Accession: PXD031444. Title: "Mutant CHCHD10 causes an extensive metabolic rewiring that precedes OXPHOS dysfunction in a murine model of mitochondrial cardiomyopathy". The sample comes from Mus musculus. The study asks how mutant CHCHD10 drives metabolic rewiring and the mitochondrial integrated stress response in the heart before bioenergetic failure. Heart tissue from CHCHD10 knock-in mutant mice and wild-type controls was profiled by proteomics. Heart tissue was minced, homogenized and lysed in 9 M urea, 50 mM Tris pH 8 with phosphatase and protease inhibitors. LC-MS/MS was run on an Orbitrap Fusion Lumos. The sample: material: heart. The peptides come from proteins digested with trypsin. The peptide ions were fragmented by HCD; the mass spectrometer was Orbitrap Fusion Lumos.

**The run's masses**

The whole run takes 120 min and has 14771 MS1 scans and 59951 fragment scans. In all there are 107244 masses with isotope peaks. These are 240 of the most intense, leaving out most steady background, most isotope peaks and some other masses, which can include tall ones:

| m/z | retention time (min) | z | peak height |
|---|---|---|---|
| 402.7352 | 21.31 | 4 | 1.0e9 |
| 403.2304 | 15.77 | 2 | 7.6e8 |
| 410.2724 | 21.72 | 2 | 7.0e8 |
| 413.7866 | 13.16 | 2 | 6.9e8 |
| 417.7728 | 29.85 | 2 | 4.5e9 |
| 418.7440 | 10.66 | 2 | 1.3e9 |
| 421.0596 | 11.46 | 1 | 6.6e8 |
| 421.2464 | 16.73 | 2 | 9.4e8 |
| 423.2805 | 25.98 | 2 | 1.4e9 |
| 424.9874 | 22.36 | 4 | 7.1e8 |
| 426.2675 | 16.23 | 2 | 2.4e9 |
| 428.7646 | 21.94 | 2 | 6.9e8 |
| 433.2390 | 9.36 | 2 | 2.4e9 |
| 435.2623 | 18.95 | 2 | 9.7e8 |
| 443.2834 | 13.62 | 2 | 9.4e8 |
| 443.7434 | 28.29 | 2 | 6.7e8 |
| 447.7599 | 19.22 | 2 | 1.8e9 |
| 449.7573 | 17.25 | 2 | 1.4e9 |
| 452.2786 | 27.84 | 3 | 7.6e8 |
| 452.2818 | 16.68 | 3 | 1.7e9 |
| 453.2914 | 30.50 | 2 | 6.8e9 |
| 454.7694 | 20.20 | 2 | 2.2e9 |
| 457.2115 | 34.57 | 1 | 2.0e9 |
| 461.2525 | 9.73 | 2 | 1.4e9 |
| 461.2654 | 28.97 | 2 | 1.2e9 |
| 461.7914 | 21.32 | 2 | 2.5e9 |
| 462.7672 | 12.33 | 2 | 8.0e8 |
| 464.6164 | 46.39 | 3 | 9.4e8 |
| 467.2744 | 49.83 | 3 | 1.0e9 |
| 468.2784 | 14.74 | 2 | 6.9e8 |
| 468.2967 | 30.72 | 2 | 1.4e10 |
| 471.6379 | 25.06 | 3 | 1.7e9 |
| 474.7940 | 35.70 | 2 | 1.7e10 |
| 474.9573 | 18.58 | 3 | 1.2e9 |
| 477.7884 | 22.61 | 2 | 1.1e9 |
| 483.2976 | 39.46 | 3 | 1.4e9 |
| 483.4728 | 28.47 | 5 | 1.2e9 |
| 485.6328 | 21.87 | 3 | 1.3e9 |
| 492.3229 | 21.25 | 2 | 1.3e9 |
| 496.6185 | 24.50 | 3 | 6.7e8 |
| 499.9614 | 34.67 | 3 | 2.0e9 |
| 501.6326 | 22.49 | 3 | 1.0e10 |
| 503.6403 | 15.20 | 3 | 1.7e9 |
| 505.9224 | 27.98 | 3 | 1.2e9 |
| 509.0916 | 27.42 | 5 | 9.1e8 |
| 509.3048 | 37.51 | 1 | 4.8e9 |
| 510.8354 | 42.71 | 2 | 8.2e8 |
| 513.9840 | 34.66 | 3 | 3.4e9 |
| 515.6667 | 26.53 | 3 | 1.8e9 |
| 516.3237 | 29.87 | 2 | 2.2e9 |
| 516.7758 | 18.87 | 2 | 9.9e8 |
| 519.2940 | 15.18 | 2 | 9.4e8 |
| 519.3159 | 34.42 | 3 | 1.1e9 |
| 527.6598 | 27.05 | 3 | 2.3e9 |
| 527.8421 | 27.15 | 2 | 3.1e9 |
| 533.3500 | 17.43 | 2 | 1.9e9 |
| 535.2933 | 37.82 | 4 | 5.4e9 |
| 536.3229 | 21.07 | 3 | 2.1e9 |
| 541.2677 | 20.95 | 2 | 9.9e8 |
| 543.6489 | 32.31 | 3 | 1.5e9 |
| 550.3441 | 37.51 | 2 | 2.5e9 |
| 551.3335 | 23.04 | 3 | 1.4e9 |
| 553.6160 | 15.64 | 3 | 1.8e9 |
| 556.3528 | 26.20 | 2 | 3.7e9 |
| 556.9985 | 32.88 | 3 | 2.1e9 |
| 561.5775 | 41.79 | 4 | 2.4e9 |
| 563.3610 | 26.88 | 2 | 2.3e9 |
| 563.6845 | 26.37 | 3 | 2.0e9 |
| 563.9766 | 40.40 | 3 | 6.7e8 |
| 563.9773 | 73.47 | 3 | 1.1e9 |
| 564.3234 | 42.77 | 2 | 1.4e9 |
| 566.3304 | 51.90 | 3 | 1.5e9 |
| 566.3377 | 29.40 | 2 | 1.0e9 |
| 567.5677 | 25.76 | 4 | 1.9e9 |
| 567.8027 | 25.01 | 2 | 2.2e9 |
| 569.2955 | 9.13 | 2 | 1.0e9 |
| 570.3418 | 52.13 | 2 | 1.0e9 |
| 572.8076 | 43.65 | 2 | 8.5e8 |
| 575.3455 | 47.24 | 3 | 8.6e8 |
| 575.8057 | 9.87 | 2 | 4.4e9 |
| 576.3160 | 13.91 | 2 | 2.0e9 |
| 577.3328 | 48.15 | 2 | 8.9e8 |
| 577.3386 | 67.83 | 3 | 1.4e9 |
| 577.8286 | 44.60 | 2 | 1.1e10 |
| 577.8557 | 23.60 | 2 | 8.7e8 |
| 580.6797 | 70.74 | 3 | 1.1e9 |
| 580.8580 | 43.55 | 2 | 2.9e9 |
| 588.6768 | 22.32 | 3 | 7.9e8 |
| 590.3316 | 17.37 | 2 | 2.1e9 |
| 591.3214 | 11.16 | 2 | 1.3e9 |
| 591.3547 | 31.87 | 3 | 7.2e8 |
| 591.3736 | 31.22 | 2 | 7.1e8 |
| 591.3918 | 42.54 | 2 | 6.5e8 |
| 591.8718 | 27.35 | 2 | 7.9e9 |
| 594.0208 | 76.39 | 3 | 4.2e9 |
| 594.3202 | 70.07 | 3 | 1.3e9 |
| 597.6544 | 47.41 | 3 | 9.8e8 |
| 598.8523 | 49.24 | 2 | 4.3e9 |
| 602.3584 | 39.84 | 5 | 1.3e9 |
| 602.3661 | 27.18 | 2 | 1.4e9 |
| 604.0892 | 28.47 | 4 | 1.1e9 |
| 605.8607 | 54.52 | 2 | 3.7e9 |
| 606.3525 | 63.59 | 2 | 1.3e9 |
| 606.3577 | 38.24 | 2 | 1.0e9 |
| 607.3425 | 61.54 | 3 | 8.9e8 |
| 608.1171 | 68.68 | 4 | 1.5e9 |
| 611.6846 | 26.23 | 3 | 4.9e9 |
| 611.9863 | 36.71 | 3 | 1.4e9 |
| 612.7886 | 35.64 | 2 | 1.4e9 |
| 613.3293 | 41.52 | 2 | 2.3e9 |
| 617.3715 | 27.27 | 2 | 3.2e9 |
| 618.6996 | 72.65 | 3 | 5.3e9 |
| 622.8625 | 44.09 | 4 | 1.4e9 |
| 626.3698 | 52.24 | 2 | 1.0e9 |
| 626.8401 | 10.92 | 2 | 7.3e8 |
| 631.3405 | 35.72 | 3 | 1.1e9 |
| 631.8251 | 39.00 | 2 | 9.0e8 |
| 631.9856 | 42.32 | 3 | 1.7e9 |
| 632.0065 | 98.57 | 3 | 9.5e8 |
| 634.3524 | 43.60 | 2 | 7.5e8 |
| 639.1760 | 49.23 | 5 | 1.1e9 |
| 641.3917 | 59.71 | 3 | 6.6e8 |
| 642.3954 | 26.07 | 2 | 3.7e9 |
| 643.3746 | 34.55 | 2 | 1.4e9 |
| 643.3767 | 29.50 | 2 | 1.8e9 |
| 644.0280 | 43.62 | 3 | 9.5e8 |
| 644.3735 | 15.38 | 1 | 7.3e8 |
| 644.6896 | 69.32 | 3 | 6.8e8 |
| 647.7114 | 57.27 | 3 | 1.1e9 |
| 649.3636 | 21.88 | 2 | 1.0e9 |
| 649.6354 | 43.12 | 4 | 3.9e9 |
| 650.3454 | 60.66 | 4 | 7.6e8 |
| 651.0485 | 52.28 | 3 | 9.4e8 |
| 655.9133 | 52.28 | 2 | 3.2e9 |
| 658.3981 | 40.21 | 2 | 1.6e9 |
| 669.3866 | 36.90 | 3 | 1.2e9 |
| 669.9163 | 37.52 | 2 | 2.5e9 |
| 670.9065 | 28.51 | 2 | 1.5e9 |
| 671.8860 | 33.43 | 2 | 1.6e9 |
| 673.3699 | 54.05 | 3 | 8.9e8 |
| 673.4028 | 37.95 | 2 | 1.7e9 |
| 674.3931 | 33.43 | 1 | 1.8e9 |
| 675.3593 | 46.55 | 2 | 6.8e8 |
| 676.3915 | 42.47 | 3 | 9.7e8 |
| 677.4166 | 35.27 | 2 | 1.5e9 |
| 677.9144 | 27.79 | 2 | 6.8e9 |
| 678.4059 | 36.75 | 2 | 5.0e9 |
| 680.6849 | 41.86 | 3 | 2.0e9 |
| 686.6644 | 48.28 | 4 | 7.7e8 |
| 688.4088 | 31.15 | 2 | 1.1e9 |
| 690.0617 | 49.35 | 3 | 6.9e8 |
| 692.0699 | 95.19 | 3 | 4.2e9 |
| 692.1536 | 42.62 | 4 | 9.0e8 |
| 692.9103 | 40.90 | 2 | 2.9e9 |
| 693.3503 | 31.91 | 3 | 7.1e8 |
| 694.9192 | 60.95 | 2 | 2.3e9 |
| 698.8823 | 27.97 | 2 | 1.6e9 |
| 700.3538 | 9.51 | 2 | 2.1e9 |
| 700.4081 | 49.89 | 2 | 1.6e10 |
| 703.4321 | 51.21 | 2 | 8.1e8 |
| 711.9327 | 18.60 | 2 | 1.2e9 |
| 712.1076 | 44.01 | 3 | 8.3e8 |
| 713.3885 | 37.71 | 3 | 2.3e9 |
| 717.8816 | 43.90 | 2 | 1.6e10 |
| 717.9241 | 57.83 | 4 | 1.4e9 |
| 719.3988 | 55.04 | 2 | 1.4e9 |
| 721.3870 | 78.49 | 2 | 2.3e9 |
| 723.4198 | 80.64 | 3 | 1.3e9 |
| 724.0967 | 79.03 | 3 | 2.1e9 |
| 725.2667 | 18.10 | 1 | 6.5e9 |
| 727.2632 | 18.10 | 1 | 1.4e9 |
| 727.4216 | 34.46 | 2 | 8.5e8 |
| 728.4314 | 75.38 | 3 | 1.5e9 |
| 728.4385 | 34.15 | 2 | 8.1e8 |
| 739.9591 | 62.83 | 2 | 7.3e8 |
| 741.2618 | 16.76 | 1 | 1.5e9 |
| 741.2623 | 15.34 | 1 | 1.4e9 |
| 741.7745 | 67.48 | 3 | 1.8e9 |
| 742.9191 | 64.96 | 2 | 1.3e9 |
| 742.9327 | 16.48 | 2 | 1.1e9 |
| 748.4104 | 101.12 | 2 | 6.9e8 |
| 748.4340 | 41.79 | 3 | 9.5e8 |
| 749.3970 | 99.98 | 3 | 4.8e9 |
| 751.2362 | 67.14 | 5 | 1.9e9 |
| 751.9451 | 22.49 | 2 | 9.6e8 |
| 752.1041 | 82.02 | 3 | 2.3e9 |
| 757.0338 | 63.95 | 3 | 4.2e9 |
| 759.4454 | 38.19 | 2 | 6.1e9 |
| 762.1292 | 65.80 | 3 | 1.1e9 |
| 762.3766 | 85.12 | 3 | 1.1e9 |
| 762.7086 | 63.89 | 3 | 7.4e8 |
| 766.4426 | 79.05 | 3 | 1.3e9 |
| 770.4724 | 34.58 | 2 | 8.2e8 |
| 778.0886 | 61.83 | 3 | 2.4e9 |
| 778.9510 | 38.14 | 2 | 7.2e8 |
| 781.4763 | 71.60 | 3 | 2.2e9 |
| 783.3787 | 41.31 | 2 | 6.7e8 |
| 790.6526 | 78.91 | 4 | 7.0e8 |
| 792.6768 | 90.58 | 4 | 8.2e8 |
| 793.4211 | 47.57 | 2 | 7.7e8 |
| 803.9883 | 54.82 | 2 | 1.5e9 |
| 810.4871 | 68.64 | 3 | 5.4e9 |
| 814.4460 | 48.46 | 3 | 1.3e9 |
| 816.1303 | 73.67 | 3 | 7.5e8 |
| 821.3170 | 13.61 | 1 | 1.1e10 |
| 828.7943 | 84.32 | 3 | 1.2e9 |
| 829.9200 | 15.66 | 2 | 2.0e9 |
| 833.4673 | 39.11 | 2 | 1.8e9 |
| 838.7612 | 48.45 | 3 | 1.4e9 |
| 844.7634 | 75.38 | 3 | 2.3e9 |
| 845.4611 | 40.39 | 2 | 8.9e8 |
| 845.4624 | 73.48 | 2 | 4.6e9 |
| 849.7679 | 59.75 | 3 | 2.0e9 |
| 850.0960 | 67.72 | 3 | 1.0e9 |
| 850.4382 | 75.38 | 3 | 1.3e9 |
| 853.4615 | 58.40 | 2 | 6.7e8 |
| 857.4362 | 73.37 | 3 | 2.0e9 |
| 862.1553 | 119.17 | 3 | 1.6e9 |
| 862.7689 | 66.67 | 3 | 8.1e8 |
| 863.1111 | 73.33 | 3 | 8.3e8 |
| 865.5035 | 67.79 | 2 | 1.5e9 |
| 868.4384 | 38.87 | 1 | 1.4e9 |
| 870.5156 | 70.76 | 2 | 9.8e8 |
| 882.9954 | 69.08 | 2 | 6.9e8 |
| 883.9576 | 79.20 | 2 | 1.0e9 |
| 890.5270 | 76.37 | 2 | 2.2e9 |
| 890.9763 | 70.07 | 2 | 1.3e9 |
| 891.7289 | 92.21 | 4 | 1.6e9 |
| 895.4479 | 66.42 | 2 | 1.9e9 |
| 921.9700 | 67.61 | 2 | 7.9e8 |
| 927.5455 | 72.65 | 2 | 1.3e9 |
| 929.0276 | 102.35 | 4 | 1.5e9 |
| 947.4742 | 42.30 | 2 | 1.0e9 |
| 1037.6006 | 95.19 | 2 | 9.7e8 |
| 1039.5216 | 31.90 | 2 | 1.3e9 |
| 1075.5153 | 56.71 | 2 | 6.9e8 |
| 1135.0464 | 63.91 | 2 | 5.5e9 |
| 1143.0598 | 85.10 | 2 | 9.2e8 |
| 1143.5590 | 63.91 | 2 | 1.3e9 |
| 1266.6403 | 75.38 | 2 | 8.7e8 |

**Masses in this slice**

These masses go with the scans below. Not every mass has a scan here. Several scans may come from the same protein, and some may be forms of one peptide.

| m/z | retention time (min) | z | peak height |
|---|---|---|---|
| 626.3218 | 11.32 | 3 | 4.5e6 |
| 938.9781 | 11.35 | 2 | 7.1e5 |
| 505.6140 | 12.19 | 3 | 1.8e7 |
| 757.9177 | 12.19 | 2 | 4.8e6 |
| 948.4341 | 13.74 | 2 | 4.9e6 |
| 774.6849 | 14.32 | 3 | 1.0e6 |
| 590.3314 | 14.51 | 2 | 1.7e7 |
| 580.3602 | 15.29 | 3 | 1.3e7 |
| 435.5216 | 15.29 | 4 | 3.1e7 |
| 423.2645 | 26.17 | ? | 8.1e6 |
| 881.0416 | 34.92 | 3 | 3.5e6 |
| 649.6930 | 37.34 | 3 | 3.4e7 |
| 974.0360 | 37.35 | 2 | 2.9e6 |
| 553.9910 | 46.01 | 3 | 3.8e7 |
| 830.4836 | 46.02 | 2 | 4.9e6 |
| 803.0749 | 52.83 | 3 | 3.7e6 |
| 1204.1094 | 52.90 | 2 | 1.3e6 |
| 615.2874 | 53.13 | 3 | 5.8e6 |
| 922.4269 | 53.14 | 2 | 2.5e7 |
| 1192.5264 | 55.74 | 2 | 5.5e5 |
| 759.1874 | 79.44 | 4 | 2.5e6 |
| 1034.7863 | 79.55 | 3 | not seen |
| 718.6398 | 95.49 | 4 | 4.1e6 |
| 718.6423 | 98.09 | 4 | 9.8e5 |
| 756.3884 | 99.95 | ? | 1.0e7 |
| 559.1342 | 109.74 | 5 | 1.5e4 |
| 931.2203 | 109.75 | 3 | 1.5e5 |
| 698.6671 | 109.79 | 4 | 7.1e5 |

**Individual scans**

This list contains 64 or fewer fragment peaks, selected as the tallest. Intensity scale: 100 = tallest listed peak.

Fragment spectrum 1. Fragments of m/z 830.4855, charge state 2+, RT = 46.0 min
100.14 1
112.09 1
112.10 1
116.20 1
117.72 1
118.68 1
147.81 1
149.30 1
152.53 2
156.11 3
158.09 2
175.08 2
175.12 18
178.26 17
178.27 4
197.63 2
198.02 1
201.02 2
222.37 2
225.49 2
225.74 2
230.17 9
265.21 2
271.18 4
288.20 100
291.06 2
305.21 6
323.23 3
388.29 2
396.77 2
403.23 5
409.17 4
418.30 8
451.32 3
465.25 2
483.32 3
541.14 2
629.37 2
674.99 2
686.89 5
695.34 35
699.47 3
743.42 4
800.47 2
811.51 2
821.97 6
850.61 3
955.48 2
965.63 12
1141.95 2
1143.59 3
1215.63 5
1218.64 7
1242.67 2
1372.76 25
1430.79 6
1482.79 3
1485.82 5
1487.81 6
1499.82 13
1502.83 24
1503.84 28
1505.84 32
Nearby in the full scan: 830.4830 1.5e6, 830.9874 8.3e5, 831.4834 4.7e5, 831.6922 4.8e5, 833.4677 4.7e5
Labelled peaks: y1 +R (175.12), y2 +L (288.20), y3 +D (403.23), y5 +YE (695.34), y7 +K[+304.2071]D (1242.67), b1 +[+304.2071]-L (418.30), b2 +K[+304.2071] (850.61), b3 +D (965.63), b5++ +YE (629.37), b6 +D (1372.76), b6++ (686.89), b7++ +L (743.42), y1-NH3 (158.09), y2-NH3 (271.18), p-NH3++ (821.97), immonium R-NH3 (112.09), intact tag (305.21)
Rank 1: [+304.2071]-LK[+304.2071]DYEDLR (confident)
From: Laminin subunit gamma-1 (Lamc1, P02468)

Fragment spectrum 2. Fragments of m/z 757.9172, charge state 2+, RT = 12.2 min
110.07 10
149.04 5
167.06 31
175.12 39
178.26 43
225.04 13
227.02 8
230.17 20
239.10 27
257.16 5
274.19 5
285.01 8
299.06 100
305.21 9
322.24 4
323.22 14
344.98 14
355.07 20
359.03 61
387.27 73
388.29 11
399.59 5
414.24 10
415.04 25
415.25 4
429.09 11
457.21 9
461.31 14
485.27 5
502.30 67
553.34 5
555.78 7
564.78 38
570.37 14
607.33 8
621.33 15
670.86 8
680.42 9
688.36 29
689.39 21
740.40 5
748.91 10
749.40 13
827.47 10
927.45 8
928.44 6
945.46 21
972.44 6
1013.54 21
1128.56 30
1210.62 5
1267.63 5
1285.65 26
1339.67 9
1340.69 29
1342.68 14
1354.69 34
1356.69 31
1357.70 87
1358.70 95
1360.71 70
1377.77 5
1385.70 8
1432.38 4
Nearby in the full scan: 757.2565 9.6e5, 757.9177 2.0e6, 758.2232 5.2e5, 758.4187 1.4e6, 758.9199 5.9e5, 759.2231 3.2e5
Labelled peaks: y1 +R (175.12), y2 +V (274.19), y3 +I (387.27), y4 +D (502.30), y6 +AD (688.36), y8 +QE (945.46), y9 +K[+304.2071] (1377.77), y9++ (689.39), b2 +HK[+304.2071] (570.37), b4 +QE (827.47), b6 +AD (1013.54), b7 +D (1128.56), b7++ (564.78), b8++ +I (621.33), b9++ +V (670.86), y2-NH3 (257.16), y4-NH3 (485.27), y8-H2O (927.45), y8-NH3 (928.44), b2-NH3 (553.34), b3-H2O (680.42), b7-H2O++ (555.78), p-H2O++ (748.91), p-NH3++ (749.40), immonium H (110.07), intact tag (305.21)
Rank 1: HK[+304.2071]QEADDIVR (confident)
From: Laminin subunit gamma-1 (Lamc1, P02468)

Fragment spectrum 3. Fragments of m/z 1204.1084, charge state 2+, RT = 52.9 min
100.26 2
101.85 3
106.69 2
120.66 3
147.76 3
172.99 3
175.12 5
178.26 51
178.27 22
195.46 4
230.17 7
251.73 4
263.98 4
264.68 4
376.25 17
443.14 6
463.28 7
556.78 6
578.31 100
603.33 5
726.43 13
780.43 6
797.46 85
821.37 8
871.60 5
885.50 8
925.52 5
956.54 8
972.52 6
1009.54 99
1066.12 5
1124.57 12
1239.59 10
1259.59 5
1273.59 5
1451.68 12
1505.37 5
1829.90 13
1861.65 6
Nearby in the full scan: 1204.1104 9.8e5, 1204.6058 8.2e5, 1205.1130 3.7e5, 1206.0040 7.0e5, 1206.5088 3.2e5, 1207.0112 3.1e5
Labelled peaks: y1 +R (175.12), y7 (726.43), y8 +A (797.46), y10 +PD (1009.54), y11 +D (1124.57), y12 +D (1239.59), y14 +PD (1451.68), y18 (1829.90), b1 +[+304.2071]-A (376.25), b2 +S (463.28), b3 +D (578.31), b6 +PPL (885.50), b7 +A (956.54), y8-NH3 (780.43), internal PDDD (443.14)
Rank 1: [+304.2071]-ASDPPLAPDDDPDAPAAQLAR (confident)
From: ProSAAS (Pcsk1n, Q9QXV0)

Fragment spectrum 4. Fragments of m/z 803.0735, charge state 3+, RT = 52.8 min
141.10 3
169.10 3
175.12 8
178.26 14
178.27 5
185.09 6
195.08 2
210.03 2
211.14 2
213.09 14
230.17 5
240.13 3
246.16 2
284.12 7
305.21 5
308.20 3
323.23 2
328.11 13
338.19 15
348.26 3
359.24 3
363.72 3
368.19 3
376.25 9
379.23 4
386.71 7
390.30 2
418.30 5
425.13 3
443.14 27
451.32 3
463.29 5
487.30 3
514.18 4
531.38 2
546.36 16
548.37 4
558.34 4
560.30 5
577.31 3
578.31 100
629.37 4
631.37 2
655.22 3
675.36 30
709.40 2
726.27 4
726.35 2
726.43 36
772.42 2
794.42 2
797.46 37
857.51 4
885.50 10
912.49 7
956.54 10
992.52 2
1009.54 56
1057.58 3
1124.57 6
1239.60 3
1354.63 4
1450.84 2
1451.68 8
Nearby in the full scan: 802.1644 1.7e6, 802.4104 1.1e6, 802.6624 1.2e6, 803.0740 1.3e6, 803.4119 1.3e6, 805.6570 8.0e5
Same neutral mass as scan 3, in a different charge state and at about the same time. Shared peaks include that scan's b7, y1, y7, y8, y10, y11, y12 and y14.
Labelled peaks: y1 +R (175.12), y2 +A (246.16), y3 +L (359.24), y4 +Q (487.30), y5 +A (558.34), y6 +A (629.37), y7 +P (726.43), y7++ (363.72), y8 +A (797.46), y9 +D (912.49), y10 +P (1009.54), y11 +D (1124.57), y12 +D (1239.60), y13 +D (1354.63), y14 +P (1451.68), y14++ (726.35), b1 +[+304.2071]-A (376.25), b2 +S (463.29), b3 +D (578.31), b4 +P (675.36), b5 +P (772.42), b6 +L (885.50), b7 +A (956.54), y7-NH3 (709.40), y10-NH3 (992.52), b3-H2O (560.30), a1 (348.26), a6 (857.51), internal AP-CO (141.10), internal AP (169.10), internal DP-CO (185.09), internal PL (211.14), internal DP (213.09), internal APA (240.13), internal APD (284.12), internal PPL (308.20), internal PDD (328.11), internal PAAQ (368.19), internal PPLA (379.23), internal PDDD (443.14), internal PDDDPD (655.22), intact tag (305.21)
Rank 1: [+304.2071]-ASDPPLAPDDDPDAPAAQLAR (confident)
From: ProSAAS (Pcsk1n, Q9QXV0)

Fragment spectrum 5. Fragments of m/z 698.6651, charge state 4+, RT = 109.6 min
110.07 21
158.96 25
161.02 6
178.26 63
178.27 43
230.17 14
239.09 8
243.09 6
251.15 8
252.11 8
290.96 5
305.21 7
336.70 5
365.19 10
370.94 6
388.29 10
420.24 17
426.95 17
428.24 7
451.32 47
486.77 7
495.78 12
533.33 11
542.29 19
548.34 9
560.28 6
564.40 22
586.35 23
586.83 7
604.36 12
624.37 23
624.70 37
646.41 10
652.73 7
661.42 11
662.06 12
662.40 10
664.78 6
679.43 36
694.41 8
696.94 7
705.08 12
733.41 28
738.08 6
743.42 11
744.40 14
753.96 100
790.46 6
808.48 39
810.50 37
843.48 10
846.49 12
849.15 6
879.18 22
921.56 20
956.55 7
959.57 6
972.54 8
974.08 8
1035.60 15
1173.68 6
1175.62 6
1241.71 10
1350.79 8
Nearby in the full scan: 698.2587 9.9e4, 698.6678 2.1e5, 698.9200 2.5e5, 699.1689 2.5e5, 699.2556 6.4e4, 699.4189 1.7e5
Labelled peaks: y1 +K[+304.2071] (451.32), y2 +I (564.40), y3 +D (679.43), y4 +E (808.48), y5 +L (921.56), y6 +N (1035.60), y7++ +H (586.83), b1 +[+304.2071]-D (420.24), b2 +I (533.33), b3 +A (604.36), b4 +E (733.41), b5 +I (846.49), b6 +I (959.57), b8++ +K[+304.2071]D (753.96), b9++ +I (810.50), b10+++ +H (586.35), b11+++ +N (624.37), b12+++ +L (662.06), b13+++ +E (705.08), b14+++ +D (743.42), y3-H2O (661.42), y3-NH3 (662.40), y4-H2O (790.46), p-NH3++++ (694.41), internal IH (251.15), internal HN (252.11), internal IHN (365.19), internal K[+304.2071]D (548.34), immonium H (110.07), intact tag (305.21), b11+++ isotope (624.70)
Rank 1: [+304.2071]-DIAEIIK[+304.2071]DIHNLEDIK[+304.2071] (confident)
From: Laminin subunit gamma-1 (Lamc1, P02468)

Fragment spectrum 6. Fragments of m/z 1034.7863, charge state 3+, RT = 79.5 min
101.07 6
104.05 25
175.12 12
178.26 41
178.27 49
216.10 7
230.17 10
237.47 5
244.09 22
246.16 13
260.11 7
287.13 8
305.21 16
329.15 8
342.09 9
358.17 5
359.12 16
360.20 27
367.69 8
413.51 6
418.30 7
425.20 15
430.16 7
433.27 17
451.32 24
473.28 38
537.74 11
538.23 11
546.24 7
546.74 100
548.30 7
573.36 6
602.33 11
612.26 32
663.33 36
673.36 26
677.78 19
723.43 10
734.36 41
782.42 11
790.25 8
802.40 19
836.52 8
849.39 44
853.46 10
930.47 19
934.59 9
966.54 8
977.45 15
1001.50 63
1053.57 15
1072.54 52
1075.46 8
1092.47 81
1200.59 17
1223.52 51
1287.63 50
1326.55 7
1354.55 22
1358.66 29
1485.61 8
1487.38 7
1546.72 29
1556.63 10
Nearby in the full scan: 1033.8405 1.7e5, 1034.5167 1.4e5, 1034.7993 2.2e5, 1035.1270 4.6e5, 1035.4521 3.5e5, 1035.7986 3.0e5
Labelled peaks: y1 +R (175.12), y2 +A (246.16), y3 +N (360.20), y4 +L (473.28), y5 +E (602.33), y6 +A (673.36), y7 +E (802.40), y8 +Q (930.47), y9 +A (1001.50), y10 +A (1072.54), y11 +Q (1200.59), y12 +S (1287.63), y13 +A (1358.66), y15 +GM (1546.72), b1 +[+304.2071]-Q (433.27), b2 +D (548.30), b3 +D (663.33), b4 +A (734.36), b5 +D (849.39), b6 +Q (977.45), b7 +D (1092.47), b8 +M (1223.52), b9 +M (1354.55), b10 +M (1485.61), b11 +A (1556.63), y25-H2O++ (1326.55), b7-NH3 (1075.46), internal SQ (216.10), internal DQ (244.09), internal MAG (260.11), internal ASQ (287.13), internal AQE (329.15), internal ASQA (358.17), internal DQD (359.12), internal DADQ (430.16), immonium Q (101.07), immonium M (104.05), intact tag (305.21)
Rank 1: [+304.2071]-QDDADQDMMMAGMASQAAQEAELNAR (probable)
From: Laminin subunit gamma-1 (Lamc1, P02468)
Probably mixed in: [+304.2071]-IGC[+57.0215]FALSEPGNGSDAGAASTTAREEGDSWVLNGTK[+304.2071]/4 at m/z 1034.27, with y1 (451.32), y4 (723.43), b4 (782.42), y5 (836.52), b5 (853.46), b6 (966.54), b7 (1053.57)

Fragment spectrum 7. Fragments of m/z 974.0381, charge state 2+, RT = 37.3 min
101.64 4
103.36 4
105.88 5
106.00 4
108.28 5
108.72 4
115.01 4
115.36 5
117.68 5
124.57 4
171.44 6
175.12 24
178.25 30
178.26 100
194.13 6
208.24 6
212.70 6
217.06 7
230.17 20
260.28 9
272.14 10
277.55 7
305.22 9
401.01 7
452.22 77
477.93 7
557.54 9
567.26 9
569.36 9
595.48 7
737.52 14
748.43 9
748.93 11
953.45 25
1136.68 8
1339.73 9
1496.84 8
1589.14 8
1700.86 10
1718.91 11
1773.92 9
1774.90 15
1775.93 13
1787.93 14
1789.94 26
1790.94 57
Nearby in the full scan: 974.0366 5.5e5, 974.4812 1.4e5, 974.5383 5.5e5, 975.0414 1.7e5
Labelled peaks: y1 +R (175.12), y3 +YN (452.22), y4 +D (567.26), y8 (953.45), b1 +[+304.2071]-K[+304.2071] (737.52), b5 (1136.68), b8++ +IMD (748.43), y2-NH3 (272.14), intact tag (305.22), b8++ isotope (748.93)
Rank 1: [+304.2071]-K[+304.2071]QEAAIMDYNR (confident)
From: Laminin subunit gamma-1 (Lamc1, P02468)

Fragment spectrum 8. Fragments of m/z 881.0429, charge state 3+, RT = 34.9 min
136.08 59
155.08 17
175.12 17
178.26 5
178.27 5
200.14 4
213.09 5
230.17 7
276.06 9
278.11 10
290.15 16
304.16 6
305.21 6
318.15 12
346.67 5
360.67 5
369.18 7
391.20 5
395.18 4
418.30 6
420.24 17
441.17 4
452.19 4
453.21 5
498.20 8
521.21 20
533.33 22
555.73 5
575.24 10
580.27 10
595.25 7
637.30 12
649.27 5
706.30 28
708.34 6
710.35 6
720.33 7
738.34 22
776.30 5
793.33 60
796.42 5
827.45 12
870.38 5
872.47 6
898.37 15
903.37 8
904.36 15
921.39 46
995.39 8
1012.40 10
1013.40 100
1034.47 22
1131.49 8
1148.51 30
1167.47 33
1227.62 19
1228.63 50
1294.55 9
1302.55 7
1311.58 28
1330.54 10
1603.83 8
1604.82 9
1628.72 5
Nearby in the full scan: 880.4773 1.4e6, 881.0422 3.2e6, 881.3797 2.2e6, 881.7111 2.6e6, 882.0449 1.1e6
Labelled peaks: y1 +R (175.12), y2 +E (304.16), y4 +GC[+57.0215] (521.21), y5 +Q (649.27), y6 +G (706.30), y7 +S (793.33), y8 +Q (921.39), y9 +L (1034.47), y10 +N (1148.51), y11 +Y (1311.58), y14 +PGY (1628.72), b1 +[+304.2071]-D (420.24), b2 +C[+57.0215] (580.27), b3 +G (637.30), b4 +T (738.34), b5 +C[+57.0215] (898.37), b6 +D (1013.40), b8 +PG (1167.47), b9 +Y (1330.54), y7-NH3 (776.30), y8-H2O (903.37), y8-NH3 (904.36), y8-H2O++ (452.19), y10-NH3 (1131.49), y11-NH3 (1294.55), b4-H2O (720.33), b6-H2O (995.39), a4 (710.35), a5 (870.38), a9 (1302.55), internal PG (155.08), internal DP (213.09), internal C[+57.0215]D (276.06), internal YN (278.11), internal PGY (318.15), internal YNL (391.20), internal YYN (441.17), internal GYYN (498.20), internal PGYYN (595.25), internal PGYYNL (708.34), immonium Y (136.08), intact tag (305.21)
Rank 1: [+304.2071]-DC[+57.0215]GTC[+57.0215]DPGYYNLQSGQGC[+57.0215]ER (confident)
From: Laminin subunit gamma-1 (Lamc1, P02468)

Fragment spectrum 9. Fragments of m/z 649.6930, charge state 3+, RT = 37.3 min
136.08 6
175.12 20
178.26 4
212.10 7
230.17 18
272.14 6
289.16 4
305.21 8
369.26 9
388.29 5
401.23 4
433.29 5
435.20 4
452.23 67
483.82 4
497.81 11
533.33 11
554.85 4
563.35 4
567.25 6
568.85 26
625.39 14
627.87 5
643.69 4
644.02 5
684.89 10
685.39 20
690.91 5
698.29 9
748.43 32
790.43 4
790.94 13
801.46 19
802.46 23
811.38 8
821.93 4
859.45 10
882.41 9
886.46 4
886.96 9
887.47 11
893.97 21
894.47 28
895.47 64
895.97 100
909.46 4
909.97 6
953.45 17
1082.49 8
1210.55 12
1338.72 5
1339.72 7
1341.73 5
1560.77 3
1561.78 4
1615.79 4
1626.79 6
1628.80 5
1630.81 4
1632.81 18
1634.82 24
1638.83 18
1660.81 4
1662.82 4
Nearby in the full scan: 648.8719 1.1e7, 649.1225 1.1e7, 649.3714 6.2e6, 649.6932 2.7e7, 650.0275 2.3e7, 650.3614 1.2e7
Same neutral mass as scan 7, at another charge and at about the same time. Shared peaks include that scan's b8++, y1, y3, y4 and y8.
Labelled peaks: y1 +R (175.12), y2 +N (289.16), y3 +Y (452.23), y4 +D (567.25), y5 +M (698.29), y6 +I (811.38), y7 +A (882.41), y8 +A (953.45), y9 +E (1082.49), y10 +Q (1210.55), b1++ +[+304.2071]-K[+304.2071] (369.26), b2++ +Q (433.29), b3++ +E (497.81), b4++ +A (533.33), b5++ +A (568.85), b6++ +I (625.39), b7++ +M (690.91), b8++ +D (748.43), y2-NH3 (272.14), y3-NH3 (435.20), p-H2O+++ (643.69), p-NH3+++ (644.02), immonium Y (136.08), intact tag (305.21)
Rank 1: [+304.2071]-K[+304.2071]QEAAIMDYNR (confident)
From: Laminin subunit gamma-1 (Lamc1, P02468)

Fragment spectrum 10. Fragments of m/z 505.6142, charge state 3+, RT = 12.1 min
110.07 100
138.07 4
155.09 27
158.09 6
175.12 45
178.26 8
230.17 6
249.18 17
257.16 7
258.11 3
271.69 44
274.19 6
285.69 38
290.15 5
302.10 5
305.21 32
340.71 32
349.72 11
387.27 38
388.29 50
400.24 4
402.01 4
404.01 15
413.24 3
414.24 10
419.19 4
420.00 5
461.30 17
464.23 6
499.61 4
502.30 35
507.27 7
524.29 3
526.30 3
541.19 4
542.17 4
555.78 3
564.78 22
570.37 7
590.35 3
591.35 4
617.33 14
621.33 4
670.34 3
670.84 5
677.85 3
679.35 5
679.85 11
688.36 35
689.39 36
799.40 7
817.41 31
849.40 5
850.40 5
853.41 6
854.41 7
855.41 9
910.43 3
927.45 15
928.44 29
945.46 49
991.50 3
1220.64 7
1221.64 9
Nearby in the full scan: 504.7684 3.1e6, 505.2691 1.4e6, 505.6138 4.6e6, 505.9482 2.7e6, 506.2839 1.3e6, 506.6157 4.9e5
Same neutral mass as scan 2, in a different charge state and at about the same time. The peaks in common include scan 2's b8++, y1, y2, y3, y4, y6, y8 and y9++.
Labelled peaks: y1 +R (175.12), y2 +V (274.19), y3 +I (387.27), y4 +D (502.30), y5 +D (617.33), y6 +A (688.36), y7 +E (817.41), y8 +Q (945.46), y9++ +K[+304.2071] (689.39), b2 +HK[+304.2071] (570.37), b2++ (285.69), b3++ +Q (349.72), b4++ +E (414.24), b6++ +AD (507.27), b7++ +D (564.78), b8++ +I (621.33), y1-NH3 (158.09), y2-NH3 (257.16), y7-H2O (799.40), y8-H2O (927.45), y8-NH3 (928.44), y8-H2O++ (464.23), b3-H2O++ (340.71), b7-H2O++ (555.78), p-H2O+++ (499.61), internal QE (258.11), internal ADD (302.10), immonium H (110.07), intact tag (305.21)
Rank 1: HK[+304.2071]QEADDIVR (confident)
From: Laminin subunit gamma-1 (Lamc1, P02468)

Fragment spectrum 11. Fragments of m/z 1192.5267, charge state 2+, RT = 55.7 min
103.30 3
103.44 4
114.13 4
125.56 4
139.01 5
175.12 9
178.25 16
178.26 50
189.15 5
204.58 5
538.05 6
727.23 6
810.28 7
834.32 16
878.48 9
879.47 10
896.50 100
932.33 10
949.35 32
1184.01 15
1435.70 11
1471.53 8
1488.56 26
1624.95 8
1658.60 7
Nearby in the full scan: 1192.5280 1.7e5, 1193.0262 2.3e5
Labelled peaks: y1 +R (175.12), y9 (896.50), y14 (1435.70), b6 (834.32), b7 +D (949.35), b12 (1488.56), y9-H2O (878.48), y9-NH3 (879.47), b7-NH3 (932.33), b12-NH3 (1471.53), p-NH3++ (1184.01)
Rank 1: RC[+57.0215]ELC[+57.0215]DDGYFGDPLGSNGPVR (possible)
From: Laminin subunit gamma-1 (Lamc1, P02468), if the peptide is right

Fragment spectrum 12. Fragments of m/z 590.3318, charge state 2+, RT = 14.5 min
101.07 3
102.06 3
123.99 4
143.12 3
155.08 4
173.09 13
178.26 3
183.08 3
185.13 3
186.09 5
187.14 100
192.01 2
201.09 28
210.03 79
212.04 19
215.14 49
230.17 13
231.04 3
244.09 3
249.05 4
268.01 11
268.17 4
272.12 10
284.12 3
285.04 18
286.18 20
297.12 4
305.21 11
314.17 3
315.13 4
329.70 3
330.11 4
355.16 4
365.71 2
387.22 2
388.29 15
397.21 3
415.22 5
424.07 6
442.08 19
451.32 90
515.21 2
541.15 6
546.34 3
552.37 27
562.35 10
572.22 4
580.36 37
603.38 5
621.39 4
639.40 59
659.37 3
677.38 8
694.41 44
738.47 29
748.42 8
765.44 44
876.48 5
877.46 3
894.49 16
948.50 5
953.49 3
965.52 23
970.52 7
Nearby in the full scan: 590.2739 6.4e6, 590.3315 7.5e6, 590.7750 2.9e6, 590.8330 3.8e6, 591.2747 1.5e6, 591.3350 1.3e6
Labelled peaks: y1 +K[+304.2071] (451.32), y2 +E (580.36), y3 +N (694.41), y4 +A (765.44), y5 +E (894.49), y6 +A (965.52), b2 +TI (215.14), b3 +A (286.18), b4 +E (415.22), y2-H2O (562.35), y3-NH3 (677.38), y4-NH3 (748.42), y5-H2O (876.48), y5-NH3 (877.46), y6-NH3 (948.50), b3-H2O (268.17), b4-H2O (397.21), a2 (187.14), a4 (387.22), internal AE-CO (173.09), internal AE-H2O (183.08), internal IA (185.13), internal AN (186.09), internal AE (201.09), internal NE (244.09), internal AEA (272.12), internal EAN-H2O (297.12), internal IAE (314.17), internal EAN (315.13), immonium E (102.06), intact tag (305.21)
Rank 1: TIAEANEK[+304.2071] (confident)
From: Laminin subunit gamma-1 (Lamc1, P02468)

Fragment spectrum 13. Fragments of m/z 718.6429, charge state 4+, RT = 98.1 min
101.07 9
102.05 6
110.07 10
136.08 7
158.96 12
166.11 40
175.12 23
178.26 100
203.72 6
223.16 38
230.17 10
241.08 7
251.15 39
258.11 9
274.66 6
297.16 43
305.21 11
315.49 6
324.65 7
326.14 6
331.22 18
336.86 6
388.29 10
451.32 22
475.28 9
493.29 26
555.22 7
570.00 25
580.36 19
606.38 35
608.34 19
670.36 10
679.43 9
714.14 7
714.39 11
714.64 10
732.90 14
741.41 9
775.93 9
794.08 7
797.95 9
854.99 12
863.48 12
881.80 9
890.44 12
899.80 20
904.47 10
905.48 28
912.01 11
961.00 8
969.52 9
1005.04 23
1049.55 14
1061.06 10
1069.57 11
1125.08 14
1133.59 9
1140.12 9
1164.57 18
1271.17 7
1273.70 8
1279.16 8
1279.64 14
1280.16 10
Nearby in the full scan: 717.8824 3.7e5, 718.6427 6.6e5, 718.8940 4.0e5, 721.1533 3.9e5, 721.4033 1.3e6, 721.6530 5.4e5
Labelled peaks: y1 +R (175.12), y2 +R (331.22), y2++ (166.11), y4++ +FD (297.16), y9++ (741.41), y10++ +L (797.95), y11+++ +I (570.00), y12++ +D (912.01), y12+++ (608.34), y13++ +N[+0.9840] (969.52), y14++ +A (1005.04), y14+++ (670.36), y15++ +E (1069.57), y16++ +Q (1133.59), b2 +[+304.2071]-ST (493.29), b3 +L (606.38), b5 +QE (863.48), b7 +AN[+0.9840] (1049.55), b8 +D (1164.57), b15++ (1140.12), b17++ +FD (1271.17), y9-NH3++ (732.90), y13-NH3++ (961.00), y16-NH3++ (1125.08), b2-H2O (475.28), p-H2O++++ (714.14), p-NH3++++ (714.39), internal QE (258.11), immonium Q (101.07), immonium E (102.05), intact tag (305.21), p-NH3++++ isotope (714.64)
Rank 1: [+304.2071]-STLQEAN[+0.9840]DILNNLK[+304.2071]DFDRR (confident)
From: Laminin subunit gamma-1 (Lamc1, P02468)

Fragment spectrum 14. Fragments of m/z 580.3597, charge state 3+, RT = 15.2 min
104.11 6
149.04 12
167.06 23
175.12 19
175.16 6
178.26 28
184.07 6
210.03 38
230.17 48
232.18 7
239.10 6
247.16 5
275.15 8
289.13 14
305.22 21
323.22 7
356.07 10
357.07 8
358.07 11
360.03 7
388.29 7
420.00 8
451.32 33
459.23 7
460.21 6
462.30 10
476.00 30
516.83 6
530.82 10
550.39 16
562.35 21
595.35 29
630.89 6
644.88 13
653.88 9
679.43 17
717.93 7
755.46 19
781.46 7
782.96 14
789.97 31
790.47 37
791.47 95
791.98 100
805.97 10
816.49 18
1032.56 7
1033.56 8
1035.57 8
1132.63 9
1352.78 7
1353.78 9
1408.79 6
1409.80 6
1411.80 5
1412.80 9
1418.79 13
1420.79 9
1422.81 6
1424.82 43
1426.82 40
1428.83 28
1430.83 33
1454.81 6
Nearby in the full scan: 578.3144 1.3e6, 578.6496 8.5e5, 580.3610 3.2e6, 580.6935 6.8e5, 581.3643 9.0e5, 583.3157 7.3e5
Labelled peaks: y1 +K[+304.2071] (451.32), y2 +V (550.39), y3 +E (679.43), y4 +H (816.49), b3++ +[+304.2071]-GK[+304.2071]E (462.30), b4++ +H (530.82), b5++ +E (595.35), b6++ +V (644.88), intact tag (305.22)
Rank 1: [+304.2071]-GK[+304.2071]EHEVK[+304.2071] (probable)
From: Laminin subunit gamma-1 (Lamc1, P02468)

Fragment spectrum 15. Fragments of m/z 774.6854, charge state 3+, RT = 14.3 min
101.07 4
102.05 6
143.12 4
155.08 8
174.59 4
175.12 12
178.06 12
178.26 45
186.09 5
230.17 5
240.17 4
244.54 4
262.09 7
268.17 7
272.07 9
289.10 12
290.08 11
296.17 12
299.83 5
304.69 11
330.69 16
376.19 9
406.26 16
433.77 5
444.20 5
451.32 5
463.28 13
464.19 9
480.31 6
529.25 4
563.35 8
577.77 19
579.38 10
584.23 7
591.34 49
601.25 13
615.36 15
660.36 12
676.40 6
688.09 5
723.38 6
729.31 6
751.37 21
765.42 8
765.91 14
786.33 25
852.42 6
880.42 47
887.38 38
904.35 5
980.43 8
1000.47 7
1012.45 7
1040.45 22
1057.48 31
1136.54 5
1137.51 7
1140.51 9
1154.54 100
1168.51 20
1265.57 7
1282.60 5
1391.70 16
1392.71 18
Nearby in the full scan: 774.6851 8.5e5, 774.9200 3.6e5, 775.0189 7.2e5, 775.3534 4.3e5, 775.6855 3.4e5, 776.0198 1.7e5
Labelled peaks: y1 +R (175.12), y3 +C[+57.0215]E (464.19), y4 +H (601.25), y5 +Q (729.31), y6 +G (786.33), y7 +T (887.38), y7++ (444.20), y8 +I (1000.47), y9 +G (1057.48), y9++ (529.25), y10 +P (1154.54), y10++ (577.77), y11 +Q (1282.60), b1 +[+304.2071]-T (406.26), b2 +G (463.28), b3 +Q (591.34), b4 +C[+57.0215] (751.37), b5 +E (880.42), b6 +C[+57.0215] (1040.45), b7 +Q (1168.51), y4-NH3 (584.23), y10-NH3 (1137.51), a3 (563.35), a4 (723.38), a5 (852.42), a6 (1012.45), a7 (1140.51), internal PG (155.08), internal GQ (186.09), internal C[+57.0215]E-CO (262.09), internal PGI (268.17), internal C[+57.0215]E-H2O (272.07), internal QC[+57.0215] (289.10), internal C[+57.0215]E (290.08), immonium Q (101.07), immonium E (102.05)
Rank 1: [+304.2071]-TGQC[+57.0215]EC[+57.0215]QPGITGQHC[+57.0215]ER (confident)
From: Laminin subunit gamma-1 (Lamc1, P02468)

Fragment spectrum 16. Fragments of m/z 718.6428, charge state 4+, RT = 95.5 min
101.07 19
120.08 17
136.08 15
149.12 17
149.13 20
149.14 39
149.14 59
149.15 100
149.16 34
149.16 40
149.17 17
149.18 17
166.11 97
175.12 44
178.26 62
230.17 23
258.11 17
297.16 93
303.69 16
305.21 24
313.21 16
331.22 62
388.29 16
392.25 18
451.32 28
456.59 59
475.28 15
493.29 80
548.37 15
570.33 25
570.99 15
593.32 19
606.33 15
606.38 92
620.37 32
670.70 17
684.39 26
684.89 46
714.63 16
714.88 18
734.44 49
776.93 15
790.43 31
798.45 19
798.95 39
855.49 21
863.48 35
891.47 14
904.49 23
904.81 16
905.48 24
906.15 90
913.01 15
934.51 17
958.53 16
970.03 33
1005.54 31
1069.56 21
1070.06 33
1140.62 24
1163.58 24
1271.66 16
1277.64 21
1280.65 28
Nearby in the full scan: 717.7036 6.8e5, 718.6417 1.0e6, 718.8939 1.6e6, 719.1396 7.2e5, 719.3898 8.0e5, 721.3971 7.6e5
The same precursor as scan 13, but 3 min earlier. A modification may sit on another residue here, which would move the fragments between the two sites. Recurring here: scan 13's b2, b3, b5, y1, y2, y2++, y4++ and y15++.
Labelled peaks: y1 +R (175.12), y2 +R (331.22), y2++ (166.11), y4 +FD (593.32), y4++ (297.16), y8++ (684.39), y8+++ (456.59), y10++ +LN[+0.9840] (798.45), y11+++ +I (570.33), y15++ (1069.56), b1 +[+304.2071]-S (392.25), b2 +T (493.29), b3 +L (606.38), b4 +Q (734.44), b5 +E (863.48), b6 +A (934.51), b8 +ND (1163.58), y2-H2O (313.21), b2-H2O (475.28), immonium Q (101.07), immonium F (120.08), intact tag (305.21), y15++ isotope (1070.06)
Rank 1: [+304.2071]-STLQEANDILN[+0.9840]NLK[+304.2071]DFDRR (likely); alternatively [+304.2071]-STLQEANDILNN[+0.9840]LK[+304.2071]DFDRR (unlikely)
Positional isomers that this scan does not fully resolve.
From: Laminin subunit gamma-1 (Lamc1, P02468)

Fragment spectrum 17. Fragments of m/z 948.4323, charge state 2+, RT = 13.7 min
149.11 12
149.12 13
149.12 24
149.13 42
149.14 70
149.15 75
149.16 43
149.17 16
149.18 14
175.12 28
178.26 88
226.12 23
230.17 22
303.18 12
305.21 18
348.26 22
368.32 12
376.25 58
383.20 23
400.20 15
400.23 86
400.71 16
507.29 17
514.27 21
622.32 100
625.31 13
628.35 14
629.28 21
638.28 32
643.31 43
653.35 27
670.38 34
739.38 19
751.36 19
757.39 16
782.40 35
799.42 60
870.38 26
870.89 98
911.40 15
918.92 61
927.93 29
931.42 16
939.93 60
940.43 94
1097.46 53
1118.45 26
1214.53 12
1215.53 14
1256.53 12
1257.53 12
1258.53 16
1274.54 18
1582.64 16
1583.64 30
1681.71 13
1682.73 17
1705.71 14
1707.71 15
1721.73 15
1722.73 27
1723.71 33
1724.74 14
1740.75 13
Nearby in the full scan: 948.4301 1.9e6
Labelled peaks: y1 +R (175.12), y2 +Q (303.18), y3 +P (400.23), y6 +GGR (670.38), y7 +E (799.42), y11 (1274.54), b1 +[+304.2071]-A (376.25), b2 +M (507.29), b3 +D (622.32), b4 +E (751.36), b5 +C[+57.0215] (911.40), b7 +AD (1097.46), y3-NH3 (383.20), y6-NH3 (653.35), y7-NH3 (782.40), y11-H2O (1256.53), y11-NH3 (1257.53), a1 (348.26), p-NH3++ (939.93), intact tag (305.21), p-NH3++ isotope (940.43), y11-NH3 isotope (1258.53)
Rank 1: [+304.2071]-AMDEC[+57.0215]ADEGGRPQR (probable)
From: Laminin subunit gamma-1 (Lamc1, P02468)

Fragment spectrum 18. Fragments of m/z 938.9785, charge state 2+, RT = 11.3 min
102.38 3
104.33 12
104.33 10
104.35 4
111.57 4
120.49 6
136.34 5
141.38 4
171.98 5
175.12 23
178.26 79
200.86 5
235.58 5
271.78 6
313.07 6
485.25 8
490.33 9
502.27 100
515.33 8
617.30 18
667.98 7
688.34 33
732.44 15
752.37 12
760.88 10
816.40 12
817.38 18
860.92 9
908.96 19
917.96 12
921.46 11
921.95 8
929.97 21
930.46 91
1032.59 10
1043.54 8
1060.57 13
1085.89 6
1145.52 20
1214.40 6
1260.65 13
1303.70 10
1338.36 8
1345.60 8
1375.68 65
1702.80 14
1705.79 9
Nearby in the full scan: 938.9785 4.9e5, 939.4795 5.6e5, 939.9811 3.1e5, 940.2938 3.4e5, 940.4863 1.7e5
Labelled peaks: y1 +R (175.12), y4 +QQA (502.27), y5 +D (617.30), y7 +AE (817.38), y10 +AQE (1145.52), y12 +AE (1345.60), b4 (732.44), b7 +AQE (1060.57), b9 +AE (1260.65), b10 +D (1375.68), b10++ (688.34), b11++ +Q (752.37), b12++ +Q (816.40), y4-NH3 (485.25), b2-NH3 (515.33), b7-NH3 (1043.54), p-H2O++ (929.97), p-NH3++ (930.46)
Rank 1: [+304.2071]-ARAEAQEAEDQQAR (confident)
From: ProSAAS (Pcsk1n, Q9QXV0)

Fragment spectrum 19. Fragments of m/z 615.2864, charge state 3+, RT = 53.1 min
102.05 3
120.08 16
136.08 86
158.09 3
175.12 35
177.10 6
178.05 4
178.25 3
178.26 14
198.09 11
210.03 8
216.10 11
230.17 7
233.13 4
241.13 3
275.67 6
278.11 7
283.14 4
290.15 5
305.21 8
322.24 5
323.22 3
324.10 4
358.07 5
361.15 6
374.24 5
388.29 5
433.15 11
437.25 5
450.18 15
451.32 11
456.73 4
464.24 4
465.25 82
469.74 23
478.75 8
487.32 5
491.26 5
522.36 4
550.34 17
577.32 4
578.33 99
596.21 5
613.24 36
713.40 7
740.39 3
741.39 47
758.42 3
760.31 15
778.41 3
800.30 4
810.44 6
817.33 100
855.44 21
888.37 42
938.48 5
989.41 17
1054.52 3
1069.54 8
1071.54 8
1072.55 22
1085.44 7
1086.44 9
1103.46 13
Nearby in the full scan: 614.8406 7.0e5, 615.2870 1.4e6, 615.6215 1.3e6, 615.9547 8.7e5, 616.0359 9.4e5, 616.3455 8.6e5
Labelled peaks: y1 +R (175.12), y2 +D (290.15), y3 +C[+57.0215] (450.18), y4 +Y (613.24), y5 +F (760.31), y6 +G (817.33), y7 +A (888.37), y8 +T (989.41), y9 +N (1103.46), b1 +[+304.2071]-C[+57.0215] (465.25), b2 +I (578.33), b3 +Y (741.39), b4 +N (855.44), y1-NH3 (158.09), y3-NH3 (433.15), y4-NH3 (596.21), y6-NH3 (800.30), y9-H2O (1085.44), y9-NH3 (1086.44), b5-H2O (938.48), a1 (437.25), a2 (550.34), a3 (713.40), internal NT-H2O (198.09), internal NT (216.10), internal YN (278.11), internal YC[+57.0215] (324.10), immonium F (120.08), immonium Y (136.08), intact tag (305.21)
Rank 1: [+304.2071]-C[+57.0215]IYNTAGFYC[+57.0215]DR (confident)
From: Laminin subunit gamma-1 (Lamc1, P02468)

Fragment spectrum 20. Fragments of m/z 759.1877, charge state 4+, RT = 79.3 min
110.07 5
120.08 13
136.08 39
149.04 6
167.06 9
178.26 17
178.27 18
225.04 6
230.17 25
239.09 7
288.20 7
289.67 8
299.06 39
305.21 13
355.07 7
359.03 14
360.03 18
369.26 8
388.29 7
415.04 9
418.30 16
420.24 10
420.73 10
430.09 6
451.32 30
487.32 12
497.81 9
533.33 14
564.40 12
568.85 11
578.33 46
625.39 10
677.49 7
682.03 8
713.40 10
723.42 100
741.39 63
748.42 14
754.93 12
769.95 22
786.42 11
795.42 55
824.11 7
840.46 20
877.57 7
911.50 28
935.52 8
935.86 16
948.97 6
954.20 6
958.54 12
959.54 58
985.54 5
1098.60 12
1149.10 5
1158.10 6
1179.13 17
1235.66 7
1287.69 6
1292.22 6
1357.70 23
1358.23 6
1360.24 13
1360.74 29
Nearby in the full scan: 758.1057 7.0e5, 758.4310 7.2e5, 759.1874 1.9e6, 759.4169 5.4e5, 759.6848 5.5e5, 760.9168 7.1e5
Relative to scan 9, this peptide measures about 1086.66 Da heavier. Shared peaks include that scan's b1++, b3++, b4++, b5++, b6++ and b8++.
Labelled peaks: y1 +K[+304.2071] (451.32), y2 +I (564.40), y3 +I (677.49), y5 +AE (877.57), y10++ (769.95), y17++ (1149.10), b1++ +[+304.2071]-K[+304.2071] (369.26), b3++ +QE (497.81), b4++ +A (533.33), b5++ +A (568.85), b6++ +I (625.39), b8++ +MD (748.42), b12+++ (682.03), b15++ +IAE (1179.13), b15+++ (786.42), b16++ +I (1235.66), b16+++ (824.11), y6-NH3++ (487.32), p-NH3++++ (754.93), immonium Y (136.08), intact tag (305.21)
Rank 1: [+304.2071]-K[+304.2071]QEAAIMDYNRDIAEIIK[+304.2071] (confident)
From: Laminin subunit gamma-1 (Lamc1, P02468)

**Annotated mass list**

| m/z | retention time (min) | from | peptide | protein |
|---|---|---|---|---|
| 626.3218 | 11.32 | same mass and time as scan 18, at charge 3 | [+304.2071]-ARAEAQEAEDQQAR | Pcsk1n |
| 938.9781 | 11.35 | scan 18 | [+304.2071]-ARAEAQEAEDQQAR | Pcsk1n |
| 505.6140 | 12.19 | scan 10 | HK[+304.2071]QEADDIVR | Lamc1 |
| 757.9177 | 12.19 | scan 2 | HK[+304.2071]QEADDIVR | Lamc1 |
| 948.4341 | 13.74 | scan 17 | [+304.2071]-AMDEC[+57.0215]ADEGGRPQR | Lamc1 |
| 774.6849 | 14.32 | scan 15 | [+304.2071]-TGQC[+57.0215]EC[+57.0215]QPGITGQHC[+57.0215]ER | Lamc1 |
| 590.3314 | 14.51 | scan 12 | TIAEANEK[+304.2071] | Lamc1 |
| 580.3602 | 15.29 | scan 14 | [+304.2071]-GK[+304.2071]EHEVK[+304.2071] | Lamc1 |
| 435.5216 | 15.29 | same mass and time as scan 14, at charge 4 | [+304.2071]-GK[+304.2071]EHEVK[+304.2071] | Lamc1 |
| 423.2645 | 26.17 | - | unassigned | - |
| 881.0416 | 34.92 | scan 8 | [+304.2071]-DC[+57.0215]GTC[+57.0215]DPGYYNLQSGQGC[+57.0215]ER | Lamc1 |
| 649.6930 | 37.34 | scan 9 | [+304.2071]-K[+304.2071]QEAAIMDYNR | Lamc1 |
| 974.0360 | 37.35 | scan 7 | [+304.2071]-K[+304.2071]QEAAIMDYNR | Lamc1 |
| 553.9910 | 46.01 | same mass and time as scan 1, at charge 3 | [+304.2071]-LK[+304.2071]DYEDLR | Lamc1 |
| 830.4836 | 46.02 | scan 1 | [+304.2071]-LK[+304.2071]DYEDLR | Lamc1 |
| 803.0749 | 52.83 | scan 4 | [+304.2071]-ASDPPLAPDDDPDAPAAQLAR | Pcsk1n |
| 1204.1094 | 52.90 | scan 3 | [+304.2071]-ASDPPLAPDDDPDAPAAQLAR | Pcsk1n |
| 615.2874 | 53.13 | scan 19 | [+304.2071]-C[+57.0215]IYNTAGFYC[+57.0215]DR | Lamc1 |
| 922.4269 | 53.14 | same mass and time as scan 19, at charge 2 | [+304.2071]-C[+57.0215]IYNTAGFYC[+57.0215]DR | Lamc1 |
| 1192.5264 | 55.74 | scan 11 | RC[+57.0215]ELC[+57.0215]DDGYFGDPLGSNGPVR (uncertain) | Lamc1, if the peptide is right |
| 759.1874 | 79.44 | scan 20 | [+304.2071]-K[+304.2071]QEAAIMDYNRDIAEIIK[+304.2071] | Lamc1 |
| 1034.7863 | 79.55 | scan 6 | [+304.2071]-QDDADQDMMMAGMASQAAQEAELNAR | Lamc1 |
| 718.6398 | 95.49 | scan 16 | [+304.2071]-STLQEANDILN[+0.9840]NLK[+304.2071]DFDRR (site uncertain) | Lamc1 |
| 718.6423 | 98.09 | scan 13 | [+304.2071]-STLQEAN[+0.9840]DILNNLK[+304.2071]DFDRR | Lamc1 |
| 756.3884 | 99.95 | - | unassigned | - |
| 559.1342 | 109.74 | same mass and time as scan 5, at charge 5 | [+304.2071]-DIAEIIK[+304.2071]DIHNLEDIK[+304.2071] | Lamc1 |
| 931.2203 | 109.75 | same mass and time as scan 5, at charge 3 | [+304.2071]-DIAEIIK[+304.2071]DIHNLEDIK[+304.2071] | Lamc1 |
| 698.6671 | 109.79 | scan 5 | [+304.2071]-DIAEIIK[+304.2071]DIHNLEDIK[+304.2071] | Lamc1 |

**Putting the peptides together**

- Scans 1, 2, 5, 6, 7, 8, 9, 10, 12, 13, 14, 15, 16, 17, 19 and 20: 13 peptides of Laminin subunit gamma-1 (Lamc1, P02468). These scans cover residues 34-47, 850-861, 913-932, 949-965, 1188-1197, 1302-1309, 1314-1320, 1356-1374, 1395-1402, 1477-1502 and 1565-1591 of its 1607 residues. Scan 11 may belong here too.
- Scans 3, 4 and 18: 2 peptides of ProSAAS (Pcsk1n, Q9QXV0). These scans cover residues 91-104 and 118-138 of its 258 residues.